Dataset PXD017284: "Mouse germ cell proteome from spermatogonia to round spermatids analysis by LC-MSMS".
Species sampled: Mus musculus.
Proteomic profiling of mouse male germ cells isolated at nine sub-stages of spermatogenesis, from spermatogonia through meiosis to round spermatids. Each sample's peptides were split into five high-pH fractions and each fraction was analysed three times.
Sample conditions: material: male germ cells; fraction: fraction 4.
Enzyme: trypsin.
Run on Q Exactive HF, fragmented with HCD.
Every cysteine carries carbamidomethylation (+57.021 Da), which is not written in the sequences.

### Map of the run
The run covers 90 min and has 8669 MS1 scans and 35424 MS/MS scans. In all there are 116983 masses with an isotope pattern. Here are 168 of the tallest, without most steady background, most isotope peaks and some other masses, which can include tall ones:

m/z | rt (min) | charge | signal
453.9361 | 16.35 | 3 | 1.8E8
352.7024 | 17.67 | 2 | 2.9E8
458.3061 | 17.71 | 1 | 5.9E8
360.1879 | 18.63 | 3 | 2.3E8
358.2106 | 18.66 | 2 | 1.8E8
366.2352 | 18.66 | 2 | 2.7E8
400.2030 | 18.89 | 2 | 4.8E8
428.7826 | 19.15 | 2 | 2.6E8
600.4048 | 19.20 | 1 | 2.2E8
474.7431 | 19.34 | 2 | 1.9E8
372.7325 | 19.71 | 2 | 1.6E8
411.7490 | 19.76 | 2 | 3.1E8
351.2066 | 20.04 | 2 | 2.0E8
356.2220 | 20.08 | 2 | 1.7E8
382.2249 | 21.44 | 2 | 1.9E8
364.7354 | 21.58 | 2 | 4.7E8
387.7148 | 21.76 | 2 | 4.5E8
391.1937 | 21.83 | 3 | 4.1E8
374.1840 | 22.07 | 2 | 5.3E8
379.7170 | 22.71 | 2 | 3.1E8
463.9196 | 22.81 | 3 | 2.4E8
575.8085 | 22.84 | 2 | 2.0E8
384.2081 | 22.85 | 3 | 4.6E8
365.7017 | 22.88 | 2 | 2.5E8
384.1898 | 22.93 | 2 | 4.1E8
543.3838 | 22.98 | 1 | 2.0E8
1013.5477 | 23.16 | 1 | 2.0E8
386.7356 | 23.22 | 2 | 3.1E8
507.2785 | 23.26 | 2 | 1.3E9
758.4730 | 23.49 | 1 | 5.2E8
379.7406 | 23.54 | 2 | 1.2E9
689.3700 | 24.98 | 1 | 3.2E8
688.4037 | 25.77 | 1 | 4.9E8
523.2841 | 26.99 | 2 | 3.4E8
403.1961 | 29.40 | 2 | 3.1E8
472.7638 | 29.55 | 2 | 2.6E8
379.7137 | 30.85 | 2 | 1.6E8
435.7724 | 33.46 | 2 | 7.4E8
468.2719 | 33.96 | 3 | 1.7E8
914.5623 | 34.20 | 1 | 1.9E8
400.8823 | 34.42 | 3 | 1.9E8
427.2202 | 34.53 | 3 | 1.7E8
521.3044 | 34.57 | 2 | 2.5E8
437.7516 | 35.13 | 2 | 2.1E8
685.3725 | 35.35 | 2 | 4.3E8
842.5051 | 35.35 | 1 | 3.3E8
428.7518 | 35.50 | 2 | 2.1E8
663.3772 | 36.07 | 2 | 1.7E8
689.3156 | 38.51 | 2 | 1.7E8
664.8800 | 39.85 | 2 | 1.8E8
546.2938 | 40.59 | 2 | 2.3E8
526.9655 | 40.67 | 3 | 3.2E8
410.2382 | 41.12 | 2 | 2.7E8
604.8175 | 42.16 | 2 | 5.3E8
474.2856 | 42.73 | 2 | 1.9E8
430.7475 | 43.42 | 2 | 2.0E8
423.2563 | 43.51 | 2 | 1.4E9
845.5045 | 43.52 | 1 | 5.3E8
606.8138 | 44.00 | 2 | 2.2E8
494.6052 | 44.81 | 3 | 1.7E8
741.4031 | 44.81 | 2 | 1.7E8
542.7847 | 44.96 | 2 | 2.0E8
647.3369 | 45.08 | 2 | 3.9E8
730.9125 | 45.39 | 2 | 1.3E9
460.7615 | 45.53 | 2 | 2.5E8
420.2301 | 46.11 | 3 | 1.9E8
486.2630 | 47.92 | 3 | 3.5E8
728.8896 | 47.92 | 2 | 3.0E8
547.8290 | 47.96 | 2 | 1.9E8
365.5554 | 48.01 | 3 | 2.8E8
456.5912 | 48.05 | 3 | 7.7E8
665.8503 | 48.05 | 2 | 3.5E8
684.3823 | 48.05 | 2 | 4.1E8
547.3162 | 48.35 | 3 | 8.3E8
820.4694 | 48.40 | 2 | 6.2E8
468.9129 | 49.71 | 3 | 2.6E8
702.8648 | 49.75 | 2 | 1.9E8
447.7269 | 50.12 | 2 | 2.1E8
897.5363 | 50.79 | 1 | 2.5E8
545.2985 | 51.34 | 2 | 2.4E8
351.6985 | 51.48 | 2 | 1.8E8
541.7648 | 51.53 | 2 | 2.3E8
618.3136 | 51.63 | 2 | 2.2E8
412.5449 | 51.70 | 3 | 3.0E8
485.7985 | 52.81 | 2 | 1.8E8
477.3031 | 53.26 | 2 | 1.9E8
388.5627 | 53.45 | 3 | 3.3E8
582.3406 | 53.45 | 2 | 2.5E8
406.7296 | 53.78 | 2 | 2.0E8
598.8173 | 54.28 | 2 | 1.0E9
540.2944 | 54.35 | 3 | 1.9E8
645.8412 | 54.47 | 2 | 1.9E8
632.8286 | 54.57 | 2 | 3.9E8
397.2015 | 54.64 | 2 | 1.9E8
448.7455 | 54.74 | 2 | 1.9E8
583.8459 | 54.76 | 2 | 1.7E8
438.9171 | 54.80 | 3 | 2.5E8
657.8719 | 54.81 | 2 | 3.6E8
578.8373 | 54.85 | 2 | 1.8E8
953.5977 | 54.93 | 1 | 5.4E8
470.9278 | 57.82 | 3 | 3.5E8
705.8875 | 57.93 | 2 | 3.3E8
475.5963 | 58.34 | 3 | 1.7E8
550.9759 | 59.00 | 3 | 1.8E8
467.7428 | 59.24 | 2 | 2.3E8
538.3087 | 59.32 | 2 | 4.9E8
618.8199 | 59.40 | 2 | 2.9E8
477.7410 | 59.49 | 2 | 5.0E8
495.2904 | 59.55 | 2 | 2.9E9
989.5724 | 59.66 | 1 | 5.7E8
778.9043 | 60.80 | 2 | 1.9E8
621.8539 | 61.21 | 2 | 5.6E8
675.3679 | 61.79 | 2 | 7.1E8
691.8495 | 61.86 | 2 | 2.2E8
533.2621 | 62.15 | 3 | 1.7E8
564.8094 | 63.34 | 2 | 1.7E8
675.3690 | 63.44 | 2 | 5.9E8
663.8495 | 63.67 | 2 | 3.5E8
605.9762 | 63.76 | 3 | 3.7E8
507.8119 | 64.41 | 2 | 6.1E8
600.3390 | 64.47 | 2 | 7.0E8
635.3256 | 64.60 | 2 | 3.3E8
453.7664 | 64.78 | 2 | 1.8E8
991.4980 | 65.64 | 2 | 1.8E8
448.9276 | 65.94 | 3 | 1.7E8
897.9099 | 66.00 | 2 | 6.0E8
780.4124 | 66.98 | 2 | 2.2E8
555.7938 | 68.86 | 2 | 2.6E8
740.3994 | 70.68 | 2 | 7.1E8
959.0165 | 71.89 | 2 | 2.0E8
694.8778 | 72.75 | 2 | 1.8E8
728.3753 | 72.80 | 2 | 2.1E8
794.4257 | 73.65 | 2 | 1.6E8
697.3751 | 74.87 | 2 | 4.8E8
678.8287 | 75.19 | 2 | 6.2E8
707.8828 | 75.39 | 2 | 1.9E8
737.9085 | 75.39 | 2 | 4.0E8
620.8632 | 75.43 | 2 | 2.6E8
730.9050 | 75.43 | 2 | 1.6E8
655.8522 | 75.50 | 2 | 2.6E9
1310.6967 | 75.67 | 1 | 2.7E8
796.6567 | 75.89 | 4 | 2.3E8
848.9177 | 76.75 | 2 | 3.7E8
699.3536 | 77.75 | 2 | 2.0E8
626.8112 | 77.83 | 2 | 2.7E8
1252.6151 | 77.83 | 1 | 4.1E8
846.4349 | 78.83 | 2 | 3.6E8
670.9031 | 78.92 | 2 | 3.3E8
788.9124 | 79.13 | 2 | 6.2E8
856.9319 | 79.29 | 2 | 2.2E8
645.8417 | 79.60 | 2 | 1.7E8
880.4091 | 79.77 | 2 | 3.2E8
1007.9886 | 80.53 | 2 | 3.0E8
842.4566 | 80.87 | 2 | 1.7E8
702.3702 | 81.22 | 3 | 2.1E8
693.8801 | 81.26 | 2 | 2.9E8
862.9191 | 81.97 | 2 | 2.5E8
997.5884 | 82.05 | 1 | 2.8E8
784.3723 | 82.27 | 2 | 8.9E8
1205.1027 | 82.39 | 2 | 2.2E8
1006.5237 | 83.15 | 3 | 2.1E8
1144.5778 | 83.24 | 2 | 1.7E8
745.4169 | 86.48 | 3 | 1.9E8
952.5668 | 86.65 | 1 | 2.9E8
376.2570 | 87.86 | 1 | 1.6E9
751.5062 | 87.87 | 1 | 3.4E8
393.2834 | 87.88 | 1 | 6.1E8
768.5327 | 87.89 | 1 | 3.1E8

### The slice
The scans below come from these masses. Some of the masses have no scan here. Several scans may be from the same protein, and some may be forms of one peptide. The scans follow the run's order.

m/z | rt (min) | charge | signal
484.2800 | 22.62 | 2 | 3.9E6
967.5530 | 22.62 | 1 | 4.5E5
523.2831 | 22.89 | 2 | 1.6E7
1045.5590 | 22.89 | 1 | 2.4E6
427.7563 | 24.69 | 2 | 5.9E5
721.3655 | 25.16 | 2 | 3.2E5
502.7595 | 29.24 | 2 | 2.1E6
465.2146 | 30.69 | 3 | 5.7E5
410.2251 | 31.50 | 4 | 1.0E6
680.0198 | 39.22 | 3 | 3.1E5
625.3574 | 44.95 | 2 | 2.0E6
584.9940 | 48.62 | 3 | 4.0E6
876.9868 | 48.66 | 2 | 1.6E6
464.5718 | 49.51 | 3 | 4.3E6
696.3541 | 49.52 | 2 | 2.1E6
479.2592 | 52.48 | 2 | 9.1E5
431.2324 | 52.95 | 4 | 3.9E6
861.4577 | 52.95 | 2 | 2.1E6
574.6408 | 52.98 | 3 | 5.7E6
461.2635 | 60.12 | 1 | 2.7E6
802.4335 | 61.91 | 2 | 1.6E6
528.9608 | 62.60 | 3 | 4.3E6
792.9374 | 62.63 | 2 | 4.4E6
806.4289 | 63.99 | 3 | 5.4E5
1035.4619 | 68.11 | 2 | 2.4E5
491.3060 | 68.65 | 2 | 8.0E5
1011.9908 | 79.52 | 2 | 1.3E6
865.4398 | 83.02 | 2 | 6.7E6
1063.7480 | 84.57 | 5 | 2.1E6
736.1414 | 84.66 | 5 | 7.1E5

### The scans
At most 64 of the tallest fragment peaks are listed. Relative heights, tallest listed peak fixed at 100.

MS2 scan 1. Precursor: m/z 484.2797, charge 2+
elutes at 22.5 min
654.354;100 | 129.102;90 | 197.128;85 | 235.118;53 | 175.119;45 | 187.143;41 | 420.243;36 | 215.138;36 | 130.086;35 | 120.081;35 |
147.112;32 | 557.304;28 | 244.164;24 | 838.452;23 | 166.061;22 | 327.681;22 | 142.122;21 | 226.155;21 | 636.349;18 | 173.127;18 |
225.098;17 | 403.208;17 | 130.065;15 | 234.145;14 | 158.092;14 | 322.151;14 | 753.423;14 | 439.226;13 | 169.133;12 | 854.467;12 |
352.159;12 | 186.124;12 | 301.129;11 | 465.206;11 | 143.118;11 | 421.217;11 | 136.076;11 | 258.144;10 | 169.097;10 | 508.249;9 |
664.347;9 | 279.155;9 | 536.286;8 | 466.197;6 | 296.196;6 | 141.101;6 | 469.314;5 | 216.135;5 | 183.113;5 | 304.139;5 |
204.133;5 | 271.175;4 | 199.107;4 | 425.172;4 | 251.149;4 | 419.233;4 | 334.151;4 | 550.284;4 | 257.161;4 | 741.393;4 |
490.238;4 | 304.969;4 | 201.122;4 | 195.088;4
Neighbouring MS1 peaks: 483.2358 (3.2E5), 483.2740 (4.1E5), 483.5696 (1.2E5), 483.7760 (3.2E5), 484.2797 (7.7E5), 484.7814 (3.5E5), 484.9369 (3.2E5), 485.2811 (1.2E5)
Matched peaks: 147.112 -> y1 +K, 234.145 -> y2 +S, 420.243 -> y4 +SV, 557.304 -> y5 +H, 279.155 -> y5²⁺, 654.354 -> y6 +P, 327.681 -> y6²⁺, 753.423 -> y7 +V, 854.467 -> y8 +T, 215.138 -> b2 +IT, 129.102 -> y1-H2O, 130.086 -> y1-NH3, 216.135 -> y2-H2O, 636.349 -> y6-H2O, 197.128 -> b2-H2O, 296.196 -> b3-H2O, 187.143 -> a2, 173.127 -> internal TV-CO, 183.113 -> internal TV-H2O, 201.122 -> internal TV, 225.098 -> internal HS, 235.118 -> internal PH, 304.139 -> internal PHS-H2O, 322.151 -> internal PHS, 421.217 -> internal VPHS, 508.249 -> internal PHSVS
Likeliest peptide: ITVPHSVSK, probability 99%
Protein: Enhancer of mRNA-decapping protein 3 (Edc3, Q8K2D3)

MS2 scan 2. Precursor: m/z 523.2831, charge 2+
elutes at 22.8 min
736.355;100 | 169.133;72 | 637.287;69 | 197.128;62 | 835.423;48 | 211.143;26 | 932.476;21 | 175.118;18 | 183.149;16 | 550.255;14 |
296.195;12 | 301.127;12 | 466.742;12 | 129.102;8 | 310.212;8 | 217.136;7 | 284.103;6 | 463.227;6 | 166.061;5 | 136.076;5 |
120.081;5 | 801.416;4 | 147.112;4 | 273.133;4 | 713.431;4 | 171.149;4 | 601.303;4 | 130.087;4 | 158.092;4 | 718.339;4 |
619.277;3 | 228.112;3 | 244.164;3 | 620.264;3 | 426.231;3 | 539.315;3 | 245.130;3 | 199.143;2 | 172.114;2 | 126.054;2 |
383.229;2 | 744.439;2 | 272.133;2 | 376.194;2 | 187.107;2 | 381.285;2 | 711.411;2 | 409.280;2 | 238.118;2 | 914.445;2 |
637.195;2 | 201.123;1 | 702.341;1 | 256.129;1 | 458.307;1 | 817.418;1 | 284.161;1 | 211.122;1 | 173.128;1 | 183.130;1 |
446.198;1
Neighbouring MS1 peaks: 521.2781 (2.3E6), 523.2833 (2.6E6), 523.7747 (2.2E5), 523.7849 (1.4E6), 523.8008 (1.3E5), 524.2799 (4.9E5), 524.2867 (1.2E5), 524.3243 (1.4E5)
Matched peaks: 175.118 -> y1 +R, 376.194 -> y3 +SN, 463.227 -> y4 +S, 550.255 -> y5 +S, 637.287 -> y6 +S, 736.355 -> y7 +V, 835.423 -> y8 +V, 932.476 -> y9 +P, 466.742 -> y9²⁺, 211.143 -> b2 +IP, 310.212 -> b3 +V, 409.280 -> b4 +V, 158.092 -> y1-NH3, 272.133 -> y2-NH3, 446.198 -> y4-NH3, 619.277 -> y6-H2O, 620.264 -> y6-NH3, 718.339 -> y7-H2O, 817.418 -> y8-H2O, 183.149 -> a2, 381.285 -> a4, 169.133 -> internal PV-CO, 171.149 -> internal VV-CO, 187.107 -> internal VS, 197.128 -> internal PV, 199.143 -> internal VV, 296.195 -> internal PVV, 383.229 -> internal PVVS
Likeliest peptide: IPVVSSSSNR, probability 99%
Protein: S100P-binding protein (S100pbp, Q9D5K4)

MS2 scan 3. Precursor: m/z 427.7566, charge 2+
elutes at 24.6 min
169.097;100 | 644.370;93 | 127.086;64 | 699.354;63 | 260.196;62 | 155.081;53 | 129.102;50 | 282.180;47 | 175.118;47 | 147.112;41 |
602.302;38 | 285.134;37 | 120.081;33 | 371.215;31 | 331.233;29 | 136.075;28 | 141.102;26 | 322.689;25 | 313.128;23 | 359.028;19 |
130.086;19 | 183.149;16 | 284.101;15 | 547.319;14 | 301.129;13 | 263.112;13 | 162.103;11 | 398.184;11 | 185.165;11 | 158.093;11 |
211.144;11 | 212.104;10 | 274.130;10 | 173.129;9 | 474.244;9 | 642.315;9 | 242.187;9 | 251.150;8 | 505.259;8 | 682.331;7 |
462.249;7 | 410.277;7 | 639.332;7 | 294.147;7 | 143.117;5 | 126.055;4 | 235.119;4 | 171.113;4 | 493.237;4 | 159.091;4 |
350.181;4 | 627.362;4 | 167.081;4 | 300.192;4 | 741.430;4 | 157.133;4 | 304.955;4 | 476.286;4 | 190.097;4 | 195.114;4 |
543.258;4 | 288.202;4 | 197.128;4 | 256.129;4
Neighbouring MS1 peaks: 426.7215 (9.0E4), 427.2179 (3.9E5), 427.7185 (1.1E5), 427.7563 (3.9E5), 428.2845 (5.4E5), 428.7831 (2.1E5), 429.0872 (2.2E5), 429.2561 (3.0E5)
Matched peaks: 175.118 -> y1 +R, 288.202 -> y2 +L, 476.286 -> y4 +ST, 547.319 -> y5 +A, 644.370 -> y6 +P, 322.689 -> y6²⁺, 741.430 -> y7 +P, 371.215 -> y7²⁺, 211.144 -> b2 +IP, 158.093 -> y1-NH3, 183.149 -> a2, 256.129 -> internal PAS
Likeliest peptide: IPPASTLR, probability 99%
Protein: AT-rich interactive domain-containing protein 3B (Arid3b, Q9Z1N7)

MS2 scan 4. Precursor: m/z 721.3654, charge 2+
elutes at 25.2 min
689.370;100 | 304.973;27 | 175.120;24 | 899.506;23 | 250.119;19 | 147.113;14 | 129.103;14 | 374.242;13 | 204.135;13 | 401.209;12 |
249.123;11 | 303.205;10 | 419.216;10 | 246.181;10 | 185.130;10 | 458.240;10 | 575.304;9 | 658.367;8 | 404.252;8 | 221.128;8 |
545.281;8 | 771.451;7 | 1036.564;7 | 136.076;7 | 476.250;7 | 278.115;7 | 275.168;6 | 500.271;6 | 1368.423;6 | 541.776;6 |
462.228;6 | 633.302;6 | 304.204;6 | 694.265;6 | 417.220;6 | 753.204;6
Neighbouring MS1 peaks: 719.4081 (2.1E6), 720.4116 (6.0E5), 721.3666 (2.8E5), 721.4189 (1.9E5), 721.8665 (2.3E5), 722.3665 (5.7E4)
Matched peaks: 175.120 -> y1 +R, 417.220 -> y3 +QN, 545.281 -> y4 +Q, 658.367 -> y5 +L, 771.451 -> y6 +L, 899.506 -> y7 +Q, 1036.564 -> y8 +H, 278.115 -> b2 +NY, 250.119 -> a2, 136.076 -> Imm-Y
Likeliest peptide: NYQHQLLQQNR, probability 99%
Protein: Centrosomal protein of 295 kDa (Cep295, Q8BQ48)

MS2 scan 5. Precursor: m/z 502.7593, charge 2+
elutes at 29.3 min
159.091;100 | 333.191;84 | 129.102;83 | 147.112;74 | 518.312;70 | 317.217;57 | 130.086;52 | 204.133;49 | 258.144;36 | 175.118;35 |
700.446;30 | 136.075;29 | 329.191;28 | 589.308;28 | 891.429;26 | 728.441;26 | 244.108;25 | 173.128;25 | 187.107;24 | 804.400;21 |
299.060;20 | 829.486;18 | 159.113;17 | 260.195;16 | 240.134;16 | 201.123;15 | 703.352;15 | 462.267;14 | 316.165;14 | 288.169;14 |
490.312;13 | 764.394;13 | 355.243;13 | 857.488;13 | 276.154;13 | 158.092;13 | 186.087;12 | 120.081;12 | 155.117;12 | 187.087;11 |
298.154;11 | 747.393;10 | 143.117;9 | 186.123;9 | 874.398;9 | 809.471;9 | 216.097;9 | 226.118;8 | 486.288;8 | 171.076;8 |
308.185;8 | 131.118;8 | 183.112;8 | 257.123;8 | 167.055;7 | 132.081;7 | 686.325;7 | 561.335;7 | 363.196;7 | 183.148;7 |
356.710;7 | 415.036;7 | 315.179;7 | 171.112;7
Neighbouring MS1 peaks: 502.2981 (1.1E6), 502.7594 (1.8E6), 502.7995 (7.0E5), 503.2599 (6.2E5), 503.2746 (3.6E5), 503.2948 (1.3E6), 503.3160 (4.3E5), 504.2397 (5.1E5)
Matched peaks: 147.112 -> y1 +K, 333.191 -> y2 +W, 589.308 -> y5 +AGQ, 703.352 -> y6 +N, 804.400 -> y7 +T, 891.429 -> y8 +S, 201.123 -> b2 +LS, 129.102 -> y1-H2O, 130.086 -> y1-NH3, 315.179 -> y2-H2O, 316.165 -> y2-NH3, 686.325 -> y6-NH3, 874.398 -> y8-NH3, 183.112 -> b2-H2O, 173.128 -> a2, 257.123 -> internal AGQ, 159.091 -> Imm-W
Likeliest peptide: LSTNAGQWK, probability 99%
Protein: Armadillo-like helical domain-containing protein 3 (Armh3, Q6PD19)
Further peaks fit a co-eluting peptide: RVVYPLEK (2+, m/z 502.30): 276.154 -> y2, 355.243 -> b3, 486.288 -> y4, 728.441 -> b6, 857.488 -> b7

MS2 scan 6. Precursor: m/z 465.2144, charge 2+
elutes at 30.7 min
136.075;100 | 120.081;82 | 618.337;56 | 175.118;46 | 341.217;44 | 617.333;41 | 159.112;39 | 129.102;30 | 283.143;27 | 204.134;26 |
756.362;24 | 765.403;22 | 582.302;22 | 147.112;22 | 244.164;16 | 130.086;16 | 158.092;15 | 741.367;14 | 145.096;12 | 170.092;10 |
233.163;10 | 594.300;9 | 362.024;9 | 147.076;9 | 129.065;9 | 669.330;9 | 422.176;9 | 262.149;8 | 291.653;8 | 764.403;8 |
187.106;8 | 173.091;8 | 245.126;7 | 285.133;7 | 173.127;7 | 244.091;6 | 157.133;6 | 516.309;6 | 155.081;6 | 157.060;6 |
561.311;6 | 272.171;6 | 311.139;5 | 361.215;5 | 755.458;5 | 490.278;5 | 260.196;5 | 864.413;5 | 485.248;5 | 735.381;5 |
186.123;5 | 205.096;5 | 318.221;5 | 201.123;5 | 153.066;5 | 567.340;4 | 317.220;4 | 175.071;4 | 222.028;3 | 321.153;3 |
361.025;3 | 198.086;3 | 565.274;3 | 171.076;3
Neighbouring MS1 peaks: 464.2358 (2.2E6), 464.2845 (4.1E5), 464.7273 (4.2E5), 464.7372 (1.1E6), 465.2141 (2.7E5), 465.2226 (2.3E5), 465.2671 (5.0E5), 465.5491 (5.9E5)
Matched peaks: none
Likeliest peptide: not identified

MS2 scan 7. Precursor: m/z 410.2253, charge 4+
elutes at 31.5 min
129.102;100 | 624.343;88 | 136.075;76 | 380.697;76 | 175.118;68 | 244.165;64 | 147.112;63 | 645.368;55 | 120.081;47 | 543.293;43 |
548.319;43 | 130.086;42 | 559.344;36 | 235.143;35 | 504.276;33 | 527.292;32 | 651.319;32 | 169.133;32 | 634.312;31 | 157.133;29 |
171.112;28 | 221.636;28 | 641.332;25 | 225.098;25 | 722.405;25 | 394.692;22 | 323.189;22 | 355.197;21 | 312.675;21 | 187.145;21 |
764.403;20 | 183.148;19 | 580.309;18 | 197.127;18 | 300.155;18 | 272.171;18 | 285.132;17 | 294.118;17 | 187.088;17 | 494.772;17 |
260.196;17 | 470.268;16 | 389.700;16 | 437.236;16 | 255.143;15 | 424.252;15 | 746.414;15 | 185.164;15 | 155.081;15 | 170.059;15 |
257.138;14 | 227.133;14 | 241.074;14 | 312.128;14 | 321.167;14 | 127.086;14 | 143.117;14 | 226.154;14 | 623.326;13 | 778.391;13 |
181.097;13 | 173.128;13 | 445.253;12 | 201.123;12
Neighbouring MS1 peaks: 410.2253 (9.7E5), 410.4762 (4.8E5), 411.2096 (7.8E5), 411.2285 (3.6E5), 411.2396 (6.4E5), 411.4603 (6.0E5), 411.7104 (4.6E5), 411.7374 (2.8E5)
Matched peaks: 175.118 -> y1 +R, 272.171 -> y2 +P, 470.268 -> y4 +PT, 527.292 -> y5 +G, 624.343 -> y6 +P, 312.675 -> y6²⁺, 171.112 -> b2 +LG, 764.403 -> b8, 255.143 -> y2-NH3, 143.117 -> a2
Likeliest peptide: LGDRPPGAHLPGPTPR, probability 90%
Protein: Treslin (Ticrr, Q8BQ33)

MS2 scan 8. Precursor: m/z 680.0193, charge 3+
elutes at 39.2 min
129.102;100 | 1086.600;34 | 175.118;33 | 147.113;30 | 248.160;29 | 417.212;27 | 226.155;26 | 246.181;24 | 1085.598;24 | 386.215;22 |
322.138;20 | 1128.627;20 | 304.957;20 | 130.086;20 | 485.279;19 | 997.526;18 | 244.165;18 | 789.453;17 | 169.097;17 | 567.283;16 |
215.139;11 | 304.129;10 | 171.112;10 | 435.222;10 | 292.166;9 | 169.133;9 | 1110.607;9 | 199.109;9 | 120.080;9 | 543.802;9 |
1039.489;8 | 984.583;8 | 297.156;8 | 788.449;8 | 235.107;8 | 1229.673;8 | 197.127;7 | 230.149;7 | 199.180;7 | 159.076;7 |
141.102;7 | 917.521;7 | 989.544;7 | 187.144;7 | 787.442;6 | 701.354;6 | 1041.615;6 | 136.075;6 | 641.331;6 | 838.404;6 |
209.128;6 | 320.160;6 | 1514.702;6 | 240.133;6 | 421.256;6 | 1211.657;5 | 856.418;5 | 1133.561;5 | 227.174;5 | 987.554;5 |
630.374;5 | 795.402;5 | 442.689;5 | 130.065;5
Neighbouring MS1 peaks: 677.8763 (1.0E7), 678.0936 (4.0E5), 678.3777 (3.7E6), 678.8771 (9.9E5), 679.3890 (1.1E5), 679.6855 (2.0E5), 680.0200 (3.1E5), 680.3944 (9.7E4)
Matched peaks: 175.118 -> y1 +R, 386.215 -> y3 +PN, 485.279 -> y4 +V, 701.354 -> y6 +SE, 838.404 -> y7 +H, 1039.489 -> y9 +SN, 226.155 -> b2 +KP, 1085.598 -> b10, 209.128 -> b2-NH3, 120.080 -> Imm-F, 1086.600 -> b10 M+1
Likeliest peptide: KPTPVFSQISNHSEVPNR picked at isotope +1, probability 90%
Protein: S100P-binding protein (S100pbp, Q9D5K4)

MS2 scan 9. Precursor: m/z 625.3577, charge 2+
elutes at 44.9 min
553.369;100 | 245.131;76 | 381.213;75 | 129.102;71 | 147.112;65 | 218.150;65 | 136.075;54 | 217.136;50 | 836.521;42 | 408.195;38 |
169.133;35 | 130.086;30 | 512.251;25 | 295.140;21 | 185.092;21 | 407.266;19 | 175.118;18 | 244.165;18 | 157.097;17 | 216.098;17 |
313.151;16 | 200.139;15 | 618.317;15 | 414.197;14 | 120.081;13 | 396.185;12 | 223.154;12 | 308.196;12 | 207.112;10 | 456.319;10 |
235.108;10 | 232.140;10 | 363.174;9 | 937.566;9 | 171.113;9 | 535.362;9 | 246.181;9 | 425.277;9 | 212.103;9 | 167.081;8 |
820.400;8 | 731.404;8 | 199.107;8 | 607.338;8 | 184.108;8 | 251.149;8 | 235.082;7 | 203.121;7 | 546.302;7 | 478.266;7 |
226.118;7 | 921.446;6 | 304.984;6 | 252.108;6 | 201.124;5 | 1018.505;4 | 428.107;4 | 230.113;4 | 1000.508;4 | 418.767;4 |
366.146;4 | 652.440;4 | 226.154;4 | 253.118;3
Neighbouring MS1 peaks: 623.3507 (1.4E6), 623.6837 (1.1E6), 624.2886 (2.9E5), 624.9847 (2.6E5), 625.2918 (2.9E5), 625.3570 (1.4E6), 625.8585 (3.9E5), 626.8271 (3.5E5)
Matched peaks: 147.112 -> y1 +K, 246.181 -> y2 +V, 456.319 -> y4 +PL, 553.369 -> y5 +P, 652.440 -> y6 +V, 836.521 -> y8 +PS, 418.767 -> y8²⁺, 937.566 -> y9 +T, 185.092 -> b2 +PS, 313.151 -> b3 +Q, 414.197 -> b4 +T, 129.102 -> y1-H2O, 130.086 -> y1-NH3, 167.081 -> b2-H2O, 295.140 -> b3-H2O, 396.185 -> b4-H2O, 157.097 -> a2, 308.196 -> internal PPL, 381.213 -> internal PSVP, 407.266 -> internal VPPL, 478.266 -> internal PSVPP
Likeliest peptide: PSQTPSVPPLVK, probability 99%
Protein: Nucleoporin NDC1 (Ndc1, Q8VCB1)

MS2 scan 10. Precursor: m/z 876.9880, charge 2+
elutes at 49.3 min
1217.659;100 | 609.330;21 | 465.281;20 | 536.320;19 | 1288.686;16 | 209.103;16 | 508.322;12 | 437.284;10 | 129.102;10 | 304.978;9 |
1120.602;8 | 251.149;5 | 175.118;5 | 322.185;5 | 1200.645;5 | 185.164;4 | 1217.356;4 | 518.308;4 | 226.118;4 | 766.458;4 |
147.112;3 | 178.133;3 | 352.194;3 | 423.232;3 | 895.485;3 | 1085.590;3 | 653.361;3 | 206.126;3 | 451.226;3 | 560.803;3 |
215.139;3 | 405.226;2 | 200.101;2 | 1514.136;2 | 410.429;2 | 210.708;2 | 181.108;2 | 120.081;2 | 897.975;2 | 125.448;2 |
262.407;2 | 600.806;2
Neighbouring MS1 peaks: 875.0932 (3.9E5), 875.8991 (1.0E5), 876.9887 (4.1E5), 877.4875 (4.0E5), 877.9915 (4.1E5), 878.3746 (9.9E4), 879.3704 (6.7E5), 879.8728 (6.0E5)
Matched peaks: 175.118 -> y1 +R, 653.361 -> y6, 766.458 -> y7 +L, 895.485 -> y8 +E, 1120.602 -> y10 +PQ, 560.803 -> y10²⁺, 1217.659 -> y11 +P, 609.330 -> y11²⁺, 1288.686 -> y12 +A, 215.139 -> b2 +LT, 465.281 -> b4 +IH, 536.320 -> b5 +A, 1200.645 -> y11-NH3, 518.308 -> b5-H2O, 437.284 -> a4, 508.322 -> a5, 181.108 -> internal HA-CO, 209.103 -> internal HA, 226.118 -> internal PQ, 251.149 -> internal IH, 322.185 -> internal IHA, 352.194 -> internal TIH, 423.232 -> internal TIHA
Likeliest peptide: LTIHAPPQELGPPVQR, probability 99%
Protein: Nucleoprotein TPR (Tpr, F6ZDS4)

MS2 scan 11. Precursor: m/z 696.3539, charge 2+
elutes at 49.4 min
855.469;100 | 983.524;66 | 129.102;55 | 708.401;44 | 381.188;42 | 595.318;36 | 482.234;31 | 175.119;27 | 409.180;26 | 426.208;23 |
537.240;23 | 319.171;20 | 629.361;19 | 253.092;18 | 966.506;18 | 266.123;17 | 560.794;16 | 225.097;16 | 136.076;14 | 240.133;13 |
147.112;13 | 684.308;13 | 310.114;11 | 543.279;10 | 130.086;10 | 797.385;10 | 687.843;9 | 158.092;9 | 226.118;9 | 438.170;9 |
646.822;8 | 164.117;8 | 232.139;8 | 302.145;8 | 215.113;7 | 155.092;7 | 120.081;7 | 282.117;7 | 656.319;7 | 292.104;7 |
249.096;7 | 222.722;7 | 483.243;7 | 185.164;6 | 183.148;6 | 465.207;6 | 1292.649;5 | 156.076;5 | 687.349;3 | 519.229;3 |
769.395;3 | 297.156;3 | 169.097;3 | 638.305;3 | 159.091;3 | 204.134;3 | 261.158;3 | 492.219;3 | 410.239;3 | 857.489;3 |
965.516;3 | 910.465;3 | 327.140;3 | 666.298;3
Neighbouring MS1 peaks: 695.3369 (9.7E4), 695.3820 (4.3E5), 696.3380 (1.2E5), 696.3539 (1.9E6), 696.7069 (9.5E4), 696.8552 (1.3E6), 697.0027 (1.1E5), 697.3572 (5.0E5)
Matched peaks: 175.119 -> y1 +R, 232.139 -> y2 +G, 319.171 -> y3 +S, 482.234 -> y4 +Y, 595.318 -> y5 +L, 708.401 -> y6 +L, 855.469 -> y7 +F, 983.524 -> y8 +Q, 560.794 -> y9²⁺ +H, 646.822 -> y11²⁺ +GD, 409.180 -> b4, 537.240 -> b5 +Q, 684.308 -> b6 +F, 797.385 -> b7 +L, 910.465 -> b8 +L, 158.092 -> y1-NH3, 215.113 -> y2-NH3, 302.145 -> y3-NH3, 465.207 -> y4-NH3, 965.516 -> y8-H2O, 966.506 -> y8-NH3, 638.305 -> y11-NH3²⁺, 519.229 -> b5-H2O, 666.298 -> b6-H2O, 129.102 -> a2, 381.188 -> a4, 769.395 -> a7, 687.349 -> precursor-H2O²⁺, 687.843 -> precursor-NH3²⁺, 225.097 -> internal DH-CO, 253.092 -> internal DH, 261.158 -> internal FL, 266.123 -> internal HQ, 310.114 -> internal GDH, 438.170 -> internal GDHQ, 120.081 -> Imm-F, 136.076 -> Imm-Y
Likeliest peptide: VGDHQFLLYSGR, probability 99%
Protein: Uncharacterized protein KIAA2013 (Kiaa2013, Q91X21)

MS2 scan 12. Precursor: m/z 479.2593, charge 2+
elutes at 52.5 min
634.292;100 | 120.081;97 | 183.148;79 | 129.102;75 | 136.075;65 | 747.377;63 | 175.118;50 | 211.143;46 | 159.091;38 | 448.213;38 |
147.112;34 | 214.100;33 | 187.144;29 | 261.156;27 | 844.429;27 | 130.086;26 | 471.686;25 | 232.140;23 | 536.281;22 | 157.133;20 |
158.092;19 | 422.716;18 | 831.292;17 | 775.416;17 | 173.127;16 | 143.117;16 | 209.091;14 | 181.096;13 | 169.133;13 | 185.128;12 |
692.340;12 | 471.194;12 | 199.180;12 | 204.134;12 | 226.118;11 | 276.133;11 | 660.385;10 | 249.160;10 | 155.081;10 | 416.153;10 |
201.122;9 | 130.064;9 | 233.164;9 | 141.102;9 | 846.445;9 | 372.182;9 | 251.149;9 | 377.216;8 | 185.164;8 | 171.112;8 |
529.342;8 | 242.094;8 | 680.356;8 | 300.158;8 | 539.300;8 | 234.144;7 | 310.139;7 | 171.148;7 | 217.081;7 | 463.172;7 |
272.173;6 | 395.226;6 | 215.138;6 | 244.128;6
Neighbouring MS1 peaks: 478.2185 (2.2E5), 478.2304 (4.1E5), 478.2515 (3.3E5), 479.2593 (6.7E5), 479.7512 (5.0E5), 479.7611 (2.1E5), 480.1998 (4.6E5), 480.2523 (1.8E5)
Matched peaks: 175.118 -> y1 +R, 232.140 -> y2 +G, 448.213 -> y4 +SE, 634.292 -> y5 +W, 747.377 -> y6 +L, 844.429 -> y7 +P, 422.716 -> y7²⁺, 211.143 -> b2 +LP, 158.092 -> y1-NH3, 183.148 -> a2, 159.091 -> Imm-W
Likeliest peptide: LPLWSEGR, probability 99%
Protein: General transcription factor 3C polypeptide 1 (Gtf3c1, Q8K284)

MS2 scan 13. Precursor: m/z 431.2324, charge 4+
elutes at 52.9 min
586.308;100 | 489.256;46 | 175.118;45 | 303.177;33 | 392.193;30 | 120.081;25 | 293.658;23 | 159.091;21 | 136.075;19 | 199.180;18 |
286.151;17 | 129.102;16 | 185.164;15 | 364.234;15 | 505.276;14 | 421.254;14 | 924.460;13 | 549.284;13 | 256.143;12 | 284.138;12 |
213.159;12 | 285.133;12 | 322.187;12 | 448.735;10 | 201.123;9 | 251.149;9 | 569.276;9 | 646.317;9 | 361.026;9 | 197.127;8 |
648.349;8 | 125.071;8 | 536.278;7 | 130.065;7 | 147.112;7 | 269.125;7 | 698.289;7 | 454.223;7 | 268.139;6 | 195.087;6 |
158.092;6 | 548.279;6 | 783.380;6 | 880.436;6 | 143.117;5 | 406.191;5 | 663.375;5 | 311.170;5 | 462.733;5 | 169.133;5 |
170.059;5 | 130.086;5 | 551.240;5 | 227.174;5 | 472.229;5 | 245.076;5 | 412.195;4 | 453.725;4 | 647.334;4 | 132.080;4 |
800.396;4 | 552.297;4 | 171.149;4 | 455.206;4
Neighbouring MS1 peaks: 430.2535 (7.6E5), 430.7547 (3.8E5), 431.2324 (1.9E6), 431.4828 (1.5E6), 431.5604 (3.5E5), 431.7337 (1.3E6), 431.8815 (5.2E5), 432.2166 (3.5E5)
Matched peaks: 175.118 -> y1 +R, 303.177 -> y2 +Q, 489.256 -> y3 +W, 586.308 -> y4 +P, 293.658 -> y4²⁺, 227.174 -> b2 +LL, 364.234 -> b3 +H, 421.254 -> b4 +G, 552.297 -> b5 +M, 924.460 -> b8 +KDE, 462.733 -> b8²⁺, 158.092 -> y1-NH3, 286.151 -> y2-NH3, 472.229 -> y3-NH3, 569.276 -> y4-NH3, 453.725 -> b8-H2O²⁺, 454.223 -> b8-NH3²⁺, 199.180 -> a2, 169.133 -> internal VP-CO, 185.164 -> internal IV-CO, 195.087 -> internal HG, 197.127 -> internal VP, 213.159 -> internal IV, 245.076 -> internal DE, 251.149 -> internal LH, 256.143 -> internal PW-CO, 284.138 -> internal PW, 412.195 -> internal PWQ, 159.091 -> Imm-W
Likeliest peptide: LLHGMKDEIVPWQR, probability 99%
Protein: Palmitoyl-protein thioesterase ABHD10, mitochondrial (Abhd10, Q6PE15)

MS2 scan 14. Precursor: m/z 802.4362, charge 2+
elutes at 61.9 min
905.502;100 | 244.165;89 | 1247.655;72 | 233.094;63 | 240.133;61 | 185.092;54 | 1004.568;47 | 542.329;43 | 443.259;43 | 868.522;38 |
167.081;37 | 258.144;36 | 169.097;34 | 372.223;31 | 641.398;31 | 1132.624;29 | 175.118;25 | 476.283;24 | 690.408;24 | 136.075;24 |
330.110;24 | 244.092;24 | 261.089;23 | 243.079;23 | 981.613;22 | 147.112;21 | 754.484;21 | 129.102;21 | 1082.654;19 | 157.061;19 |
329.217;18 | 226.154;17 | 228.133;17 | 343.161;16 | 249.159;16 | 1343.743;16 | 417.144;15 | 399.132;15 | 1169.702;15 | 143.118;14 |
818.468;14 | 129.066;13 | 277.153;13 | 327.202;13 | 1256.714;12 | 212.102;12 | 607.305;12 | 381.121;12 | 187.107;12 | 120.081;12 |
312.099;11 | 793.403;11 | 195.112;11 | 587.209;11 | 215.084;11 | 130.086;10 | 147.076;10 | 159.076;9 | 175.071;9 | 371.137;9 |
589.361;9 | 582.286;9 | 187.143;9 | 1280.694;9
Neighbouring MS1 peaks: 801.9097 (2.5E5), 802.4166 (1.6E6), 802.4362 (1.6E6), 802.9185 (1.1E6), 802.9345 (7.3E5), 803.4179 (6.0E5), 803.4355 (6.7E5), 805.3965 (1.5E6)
Matched peaks: 175.118 -> y1 +R, 476.283 -> y4 +SLT, 589.361 -> y5 +I, 690.408 -> y6 +T, 818.468 -> y7 +Q, 905.502 -> y8 +S, 1004.568 -> y9 +V, 1132.624 -> y10 +Q, 1247.655 -> y11 +D, 187.107 -> b2 +VS, 258.144 -> b3 +A, 372.223 -> y3-NH3, 169.097 -> b2-H2O, 240.133 -> b3-H2O, 582.286 -> b6-H2O, 343.161 -> internal VDQ
Likeliest peptide: VSAVDQVSQTISLTR, probability 99%
Protein: Enhancer of mRNA-decapping protein 3 (Edc3, Q8K2D3)

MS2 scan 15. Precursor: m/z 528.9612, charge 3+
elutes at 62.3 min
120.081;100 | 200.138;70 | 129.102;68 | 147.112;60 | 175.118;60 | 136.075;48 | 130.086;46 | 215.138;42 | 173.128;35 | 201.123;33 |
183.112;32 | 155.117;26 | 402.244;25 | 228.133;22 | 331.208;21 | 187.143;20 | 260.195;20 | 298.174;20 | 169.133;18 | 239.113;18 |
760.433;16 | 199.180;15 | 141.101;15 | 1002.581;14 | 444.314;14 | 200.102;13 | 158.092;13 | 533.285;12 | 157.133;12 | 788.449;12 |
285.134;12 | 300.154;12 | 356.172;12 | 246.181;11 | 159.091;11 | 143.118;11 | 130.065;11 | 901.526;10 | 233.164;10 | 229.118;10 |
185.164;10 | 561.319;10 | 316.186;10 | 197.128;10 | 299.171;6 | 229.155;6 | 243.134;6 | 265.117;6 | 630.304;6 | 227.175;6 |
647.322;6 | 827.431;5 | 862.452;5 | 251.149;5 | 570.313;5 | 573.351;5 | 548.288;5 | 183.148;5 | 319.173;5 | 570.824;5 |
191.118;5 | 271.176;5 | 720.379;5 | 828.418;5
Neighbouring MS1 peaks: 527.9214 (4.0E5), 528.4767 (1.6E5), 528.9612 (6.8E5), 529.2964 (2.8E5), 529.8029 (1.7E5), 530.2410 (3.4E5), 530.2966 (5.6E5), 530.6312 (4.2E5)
Matched peaks: 147.112 -> y1 +K, 260.195 -> y2 +L, 187.143 -> y3²⁺ +L, 444.314 -> y4 +A, 573.351 -> y5 +E, 788.449 -> y7 +SQ, 901.526 -> y8 +L, 1002.581 -> y9 +T, 228.133 -> b2 +NL, 299.171 -> b3 +A, 129.102 -> y1-H2O, 130.086 -> y1-NH3, 561.319 -> y10-H2O²⁺, 200.138 -> a2, 271.176 -> a3, 356.172 -> internal AFH, 120.081 -> Imm-F
Likeliest peptide: NLAFHTLSQEALLK, probability 99%
Protein: Armadillo-like helical domain-containing protein 3 (Armh3, Q6PD19)

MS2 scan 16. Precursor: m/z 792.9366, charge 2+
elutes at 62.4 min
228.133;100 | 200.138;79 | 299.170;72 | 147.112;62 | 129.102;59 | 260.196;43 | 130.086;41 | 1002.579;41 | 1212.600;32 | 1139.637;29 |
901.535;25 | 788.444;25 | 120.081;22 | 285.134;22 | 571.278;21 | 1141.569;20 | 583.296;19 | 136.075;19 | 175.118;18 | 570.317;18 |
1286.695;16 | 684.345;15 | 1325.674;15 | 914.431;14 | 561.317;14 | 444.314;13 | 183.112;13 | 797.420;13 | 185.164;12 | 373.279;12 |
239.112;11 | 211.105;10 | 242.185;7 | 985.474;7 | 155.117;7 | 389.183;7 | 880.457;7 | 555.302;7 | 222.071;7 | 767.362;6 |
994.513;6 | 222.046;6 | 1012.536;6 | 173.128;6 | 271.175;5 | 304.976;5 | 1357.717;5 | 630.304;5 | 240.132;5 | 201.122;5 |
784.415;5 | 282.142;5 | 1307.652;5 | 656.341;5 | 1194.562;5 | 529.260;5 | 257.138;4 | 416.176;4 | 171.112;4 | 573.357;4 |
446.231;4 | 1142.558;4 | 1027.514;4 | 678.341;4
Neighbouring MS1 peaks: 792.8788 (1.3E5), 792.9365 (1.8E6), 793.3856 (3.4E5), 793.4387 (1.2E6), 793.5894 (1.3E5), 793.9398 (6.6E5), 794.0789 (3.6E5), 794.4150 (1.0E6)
Same neutral mass as scan 15, at another charge and at about the same time. The peaks in common include that scan's b3, y1, y2, y4, y5, y7, y8 and y9.
Matched peaks: 147.112 -> y1 +K, 260.196 -> y2 +L, 373.279 -> y3 +L, 444.314 -> y4 +A, 573.357 -> y5 +E, 788.444 -> y7 +SQ, 901.535 -> y8 +L, 1002.579 -> y9 +T, 1139.637 -> y10 +H, 570.317 -> y10²⁺, 1286.695 -> y11 +F, 228.133 -> b2 +NL, 299.170 -> b3 +A, 583.296 -> b5 +FH, 684.345 -> b6 +T, 797.420 -> b7 +L, 1012.536 -> b9 +SQ, 1141.569 -> b10 +E, 571.278 -> b10²⁺, 1212.600 -> b11 +A, 1325.674 -> b12 +L, 129.102 -> y1-H2O, 130.086 -> y1-NH3, 242.185 -> y2-H2O, 561.317 -> y10-H2O²⁺, 211.105 -> b2-NH3, 282.142 -> b3-NH3, 994.513 -> b9-H2O, 1307.652 -> b12-H2O, 200.138 -> a2, 271.175 -> a3, 555.302 -> a5, 784.415 -> precursor-NH3²⁺, 173.128 -> internal LS-CO, 183.112 -> internal LS-H2O, 201.122 -> internal LS, 239.112 -> internal HT, 257.138 -> internal FH-CO, 285.134 -> internal FH, 416.176 -> internal SQEA, 120.081 -> Imm-F
Likeliest peptide: NLAFHTLSQEALLK, probability 99%
Protein: Armadillo-like helical domain-containing protein 3 (Armh3, Q6PD19)

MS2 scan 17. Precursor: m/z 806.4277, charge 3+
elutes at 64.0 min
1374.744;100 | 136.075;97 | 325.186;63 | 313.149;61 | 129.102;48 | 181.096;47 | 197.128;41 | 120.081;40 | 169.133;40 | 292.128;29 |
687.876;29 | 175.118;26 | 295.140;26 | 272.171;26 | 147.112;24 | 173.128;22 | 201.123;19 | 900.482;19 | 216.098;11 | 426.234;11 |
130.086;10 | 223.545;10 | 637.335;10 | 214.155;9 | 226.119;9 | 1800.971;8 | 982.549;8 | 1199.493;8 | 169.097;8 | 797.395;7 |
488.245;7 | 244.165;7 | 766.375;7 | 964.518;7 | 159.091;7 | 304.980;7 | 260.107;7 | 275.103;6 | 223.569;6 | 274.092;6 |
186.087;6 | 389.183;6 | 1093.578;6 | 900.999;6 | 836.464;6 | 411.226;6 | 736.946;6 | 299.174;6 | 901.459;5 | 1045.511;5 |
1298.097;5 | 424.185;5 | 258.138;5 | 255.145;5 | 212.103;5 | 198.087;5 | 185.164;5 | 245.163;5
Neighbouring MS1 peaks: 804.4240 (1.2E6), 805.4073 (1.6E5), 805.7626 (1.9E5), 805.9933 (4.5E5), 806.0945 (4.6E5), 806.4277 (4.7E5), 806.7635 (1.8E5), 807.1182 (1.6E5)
Matched peaks: 175.118 -> y1 +R, 272.171 -> y2 +P, 836.464 -> y7, 964.518 -> y8 +Q, 1093.578 -> y9 +E, 1374.744 -> y12 +PAL, 687.876 -> y12²⁺, 900.482 -> y16²⁺, 292.128 -> b2 +YQ, 389.183 -> b3 +P, 488.245 -> b4 +V, 255.145 -> y2-NH3, 275.103 -> b2-NH3, 295.140 -> internal QPS-H2O, 313.149 -> internal QPS, 325.186 -> internal QPV, 426.234 -> internal PSQI, 136.075 -> Imm-Y
Likeliest peptide: YQPVQPSQIPALEQSHIQVPR picked at isotope +2, probability 99%
Protein: Centrosomal protein of 295 kDa (Cep295, Q8BQ48)

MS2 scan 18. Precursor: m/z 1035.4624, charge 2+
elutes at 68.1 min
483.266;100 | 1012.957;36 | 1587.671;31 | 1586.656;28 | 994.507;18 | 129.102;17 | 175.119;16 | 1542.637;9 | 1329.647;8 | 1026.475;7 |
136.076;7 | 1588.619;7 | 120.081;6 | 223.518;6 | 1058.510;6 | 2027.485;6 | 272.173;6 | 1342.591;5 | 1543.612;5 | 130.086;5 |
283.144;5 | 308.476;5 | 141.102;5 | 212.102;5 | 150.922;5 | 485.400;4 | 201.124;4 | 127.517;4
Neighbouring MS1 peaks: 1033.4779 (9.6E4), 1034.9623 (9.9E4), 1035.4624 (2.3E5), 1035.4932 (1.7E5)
Matched peaks: none
Likeliest peptide: none found

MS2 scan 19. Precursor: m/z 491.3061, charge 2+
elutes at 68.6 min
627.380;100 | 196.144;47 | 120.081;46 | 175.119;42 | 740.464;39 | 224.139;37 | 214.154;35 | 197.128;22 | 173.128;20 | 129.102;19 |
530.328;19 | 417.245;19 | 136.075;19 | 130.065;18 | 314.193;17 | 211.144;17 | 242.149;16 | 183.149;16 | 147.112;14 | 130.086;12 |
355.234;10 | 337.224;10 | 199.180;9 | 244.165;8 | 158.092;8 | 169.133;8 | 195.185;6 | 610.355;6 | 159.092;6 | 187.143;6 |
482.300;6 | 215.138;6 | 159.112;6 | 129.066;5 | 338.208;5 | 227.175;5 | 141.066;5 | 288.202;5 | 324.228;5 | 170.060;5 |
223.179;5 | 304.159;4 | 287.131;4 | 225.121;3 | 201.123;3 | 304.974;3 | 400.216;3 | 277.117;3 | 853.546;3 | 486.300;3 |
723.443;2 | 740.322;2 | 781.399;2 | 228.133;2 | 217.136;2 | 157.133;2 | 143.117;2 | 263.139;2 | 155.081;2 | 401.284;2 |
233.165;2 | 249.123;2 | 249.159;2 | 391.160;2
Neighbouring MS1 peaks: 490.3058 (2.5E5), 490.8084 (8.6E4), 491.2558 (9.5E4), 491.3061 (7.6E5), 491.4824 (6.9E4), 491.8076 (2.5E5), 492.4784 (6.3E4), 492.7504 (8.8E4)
Matched peaks: 175.119 -> y1 +R, 304.159 -> y2 +E, 417.245 -> y3 +L, 530.328 -> y4 +L, 627.380 -> y5 +P, 314.193 -> y5²⁺, 740.464 -> y6 +L, 853.546 -> y7 +L, 242.149 -> b2 +QL, 355.234 -> b3 +L, 158.092 -> y1-NH3, 287.131 -> y2-NH3, 400.216 -> y3-NH3, 610.355 -> y5-NH3, 723.443 -> y6-NH3, 224.139 -> b2-H2O, 225.121 -> b2-NH3, 337.224 -> b3-H2O, 338.208 -> b3-NH3, 214.154 -> a2, 482.300 -> precursor-H2O²⁺, 183.149 -> internal LP-CO, 199.180 -> internal LL-CO, 211.144 -> internal LP, 227.175 -> internal LL, 324.228 -> internal LLP
Likeliest peptide: QLLPLLER, probability 99%
Protein: Transport and Golgi organization protein 6 homolog (Tango6, Q8C3S2)

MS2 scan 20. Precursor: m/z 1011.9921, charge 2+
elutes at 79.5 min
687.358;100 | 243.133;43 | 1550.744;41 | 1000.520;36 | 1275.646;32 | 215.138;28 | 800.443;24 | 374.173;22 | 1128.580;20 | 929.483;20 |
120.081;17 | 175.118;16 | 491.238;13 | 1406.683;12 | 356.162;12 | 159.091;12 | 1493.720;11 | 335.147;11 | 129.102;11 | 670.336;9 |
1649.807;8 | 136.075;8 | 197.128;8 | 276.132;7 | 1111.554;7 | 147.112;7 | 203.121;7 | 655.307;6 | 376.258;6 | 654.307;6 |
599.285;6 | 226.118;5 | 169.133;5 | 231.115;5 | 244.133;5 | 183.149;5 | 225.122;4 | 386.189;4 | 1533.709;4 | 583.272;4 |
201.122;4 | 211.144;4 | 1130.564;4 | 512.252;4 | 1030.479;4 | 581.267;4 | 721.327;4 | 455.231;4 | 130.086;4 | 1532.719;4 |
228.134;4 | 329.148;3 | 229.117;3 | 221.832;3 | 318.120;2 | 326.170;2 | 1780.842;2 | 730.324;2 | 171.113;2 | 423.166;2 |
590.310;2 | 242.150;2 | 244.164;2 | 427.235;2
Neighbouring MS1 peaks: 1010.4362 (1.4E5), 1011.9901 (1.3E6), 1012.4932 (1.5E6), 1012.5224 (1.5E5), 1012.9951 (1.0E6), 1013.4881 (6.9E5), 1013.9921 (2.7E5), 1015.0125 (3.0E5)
Matched peaks: 175.118 -> y1 +R, 335.147 -> y2 +C, 491.238 -> y4 +GV, 590.310 -> y5 +V, 687.358 -> y6 +P, 800.443 -> y7 +I, 929.483 -> y8 +E, 1000.520 -> y9 +A, 1128.580 -> y10 +Q, 1275.646 -> y11 +F, 1406.683 -> y12 +M, 1493.720 -> y13 +S, 1550.744 -> y14 +G, 1649.807 -> y15 +V, 1780.842 -> y16 +M, 243.133 -> b2 +EI, 374.173 -> b3 +M, 318.120 -> y2-NH3, 670.336 -> y6-NH3, 1111.554 -> y10-NH3, 1533.709 -> y14-NH3, 225.122 -> b2-H2O, 356.162 -> b3-H2O, 455.231 -> b4-H2O, 512.252 -> b5-H2O, 599.285 -> b6-H2O, 730.324 -> b7-H2O, 215.138 -> a2, 169.133 -> internal PV-CO, 183.149 -> internal IP-CO, 197.128 -> internal PV, 203.121 -> internal MV-CO, 211.144 -> internal IP, 231.115 -> internal MV, 276.132 -> internal FQ, 423.166 -> internal GSMF, 120.081 -> Imm-F
Likeliest peptide: EIMVGSMFQAEIPVGVCR, probability 99%
Protein: Mesoderm induction early response protein 1 (Mier1, Q5UAK0)

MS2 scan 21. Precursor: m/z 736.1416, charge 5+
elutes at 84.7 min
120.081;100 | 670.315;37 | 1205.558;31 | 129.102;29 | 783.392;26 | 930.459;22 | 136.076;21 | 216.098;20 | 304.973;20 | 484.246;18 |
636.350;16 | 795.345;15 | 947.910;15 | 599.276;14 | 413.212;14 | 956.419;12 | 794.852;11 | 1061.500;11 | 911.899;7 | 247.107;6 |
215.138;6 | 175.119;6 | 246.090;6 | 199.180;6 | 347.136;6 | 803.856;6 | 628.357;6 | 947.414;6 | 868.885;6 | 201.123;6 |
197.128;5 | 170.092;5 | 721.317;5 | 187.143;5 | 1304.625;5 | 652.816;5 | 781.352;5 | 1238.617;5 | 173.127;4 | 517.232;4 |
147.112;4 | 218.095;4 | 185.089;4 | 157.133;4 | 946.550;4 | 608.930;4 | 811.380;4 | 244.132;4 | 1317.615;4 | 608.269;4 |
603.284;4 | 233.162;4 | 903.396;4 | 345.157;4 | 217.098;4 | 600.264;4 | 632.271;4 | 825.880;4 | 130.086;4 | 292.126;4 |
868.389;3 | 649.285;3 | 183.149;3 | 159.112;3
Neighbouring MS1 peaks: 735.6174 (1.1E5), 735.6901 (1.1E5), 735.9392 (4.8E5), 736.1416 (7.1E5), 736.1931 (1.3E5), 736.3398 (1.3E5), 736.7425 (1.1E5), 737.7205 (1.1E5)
Matched peaks: 147.112 -> y1 +K, 413.212 -> y3 +HE, 484.246 -> y4 +A, 599.276 -> y5 +D, 670.315 -> y6 +A, 783.392 -> y7 +I, 930.459 -> y8 +F, 1061.500 -> y9 +M, 1205.558 -> y11 +GS, 603.284 -> y11²⁺, 1304.625 -> y12 +V, 652.816 -> y12²⁺, 825.880 -> y15²⁺ +TNM, 292.126 -> b2 +QY, 803.856 -> b13²⁺, 956.419 -> b16²⁺ +FSA, 129.102 -> y1-H2O, 130.086 -> y1-NH3, 517.232 -> b4-H2O, 649.285 -> b10-H2O²⁺, 721.317 -> b12-H2O²⁺, 794.852 -> b13-H2O²⁺, 795.345 -> b13-NH3²⁺, 868.389 -> b14-H2O²⁺, 868.885 -> b14-NH3²⁺, 911.899 -> b15-H2O²⁺, 947.414 -> b16-H2O²⁺, 947.910 -> b16-NH3²⁺, 187.143 -> internal LT-CO, 197.128 -> internal LT-H2O, 215.138 -> internal LT, 216.098 -> internal QS, 218.095 -> internal NM-CO, 246.090 -> internal NM, 345.157 -> internal NMV, 347.136 -> internal TNM, 120.081 -> Imm-F, 136.076 -> Imm-Y
Likeliest peptide: QYKDKEEEHQSGFFSALTNMVGSMFIADAHEK picked at isotope +2, probability 90%
Protein: Armadillo-like helical domain-containing protein 3 (Armh3, Q6PD19)

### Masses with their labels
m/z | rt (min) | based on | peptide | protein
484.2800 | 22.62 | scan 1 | ITVPHSVSK | Edc3
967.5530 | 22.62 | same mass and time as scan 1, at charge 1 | ITVPHSVSK | Edc3
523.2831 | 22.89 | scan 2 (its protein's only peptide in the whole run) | IPVVSSSSNR | S100pbp (rests on one peptide)
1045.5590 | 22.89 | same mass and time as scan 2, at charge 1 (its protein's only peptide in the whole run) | IPVVSSSSNR | S100pbp (rests on one peptide)
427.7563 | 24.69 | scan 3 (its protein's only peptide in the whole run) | IPPASTLR | Arid3b (rests on one peptide)
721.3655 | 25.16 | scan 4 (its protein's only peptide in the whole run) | NYQHQLLQQNR | Cep295 (rests on one peptide)
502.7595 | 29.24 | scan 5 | LSTNAGQWK | Armh3
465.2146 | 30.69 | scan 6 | unlabelled | -
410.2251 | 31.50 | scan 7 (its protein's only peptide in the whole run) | LGDRPPGAHLPGPTPR | Ticrr (rests on one peptide)
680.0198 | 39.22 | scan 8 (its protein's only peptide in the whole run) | KPTPVFSQISNHSEVPNR picked at isotope +1 | S100pbp (rests on one peptide)
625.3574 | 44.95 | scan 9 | PSQTPSVPPLVK | Ndc1
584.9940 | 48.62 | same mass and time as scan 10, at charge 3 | LTIHAPPQELGPPVQR | Tpr
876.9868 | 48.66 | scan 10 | LTIHAPPQELGPPVQR | Tpr
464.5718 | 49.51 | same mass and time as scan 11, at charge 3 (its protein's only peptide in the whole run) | VGDHQFLLYSGR | Kiaa2013 (rests on one peptide)
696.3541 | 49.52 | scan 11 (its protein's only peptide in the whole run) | VGDHQFLLYSGR | Kiaa2013 (rests on one peptide)
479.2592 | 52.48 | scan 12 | LPLWSEGR | Gtf3c1
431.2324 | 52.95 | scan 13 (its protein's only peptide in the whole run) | LLHGMKDEIVPWQR | Abhd10 (rests on one peptide)
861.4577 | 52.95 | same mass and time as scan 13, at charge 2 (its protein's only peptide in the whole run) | LLHGMKDEIVPWQR | Abhd10 (rests on one peptide)
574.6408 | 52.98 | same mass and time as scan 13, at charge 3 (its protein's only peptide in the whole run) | LLHGMKDEIVPWQR | Abhd10 (rests on one peptide)
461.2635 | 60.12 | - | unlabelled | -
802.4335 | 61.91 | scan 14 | VSAVDQVSQTISLTR | Edc3
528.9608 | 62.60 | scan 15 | NLAFHTLSQEALLK | Armh3
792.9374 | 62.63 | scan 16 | NLAFHTLSQEALLK | Armh3
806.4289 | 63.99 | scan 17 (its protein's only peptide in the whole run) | YQPVQPSQIPALEQSHIQVPR picked at isotope +2 | Cep295 (rests on one peptide)
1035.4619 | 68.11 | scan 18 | unlabelled | -
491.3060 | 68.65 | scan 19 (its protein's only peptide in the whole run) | QLLPLLER | Tango6 (rests on one peptide)
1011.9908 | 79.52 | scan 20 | EIMVGSMFQAEIPVGVCR | Mier1
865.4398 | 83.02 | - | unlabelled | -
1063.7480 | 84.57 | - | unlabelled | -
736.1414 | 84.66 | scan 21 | QYKDKEEEHQSGFFSALTNMVGSMFIADAHEK picked at isotope +2 | Armh3

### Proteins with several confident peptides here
- Scans 1 and 14: 2 peptides of Enhancer of mRNA-decapping protein 3 (Edc3, Q8K2D3). These scans cover residues 25-39 and 261-269 of its 508 residues.
- Scans 2 and 8: 2 peptides of S100P-binding protein (S100pbp, Q9D5K4). These scans cover residues 223-240 and 254-263 of its 396 residues.
- Scans 4 and 17: 2 peptides of Centrosomal protein of 295 kDa (Cep295, Q8BQ48). These scans cover residues 560-570 and 638-658 of its 2412 residues.
- Scans 5, 15, 16 and 21: 3 peptides of Armadillo-like helical domain-containing protein 3 (Armh3, Q6PD19). These scans cover residues 258-289, 572-580 and 670-683 of its 689 residues.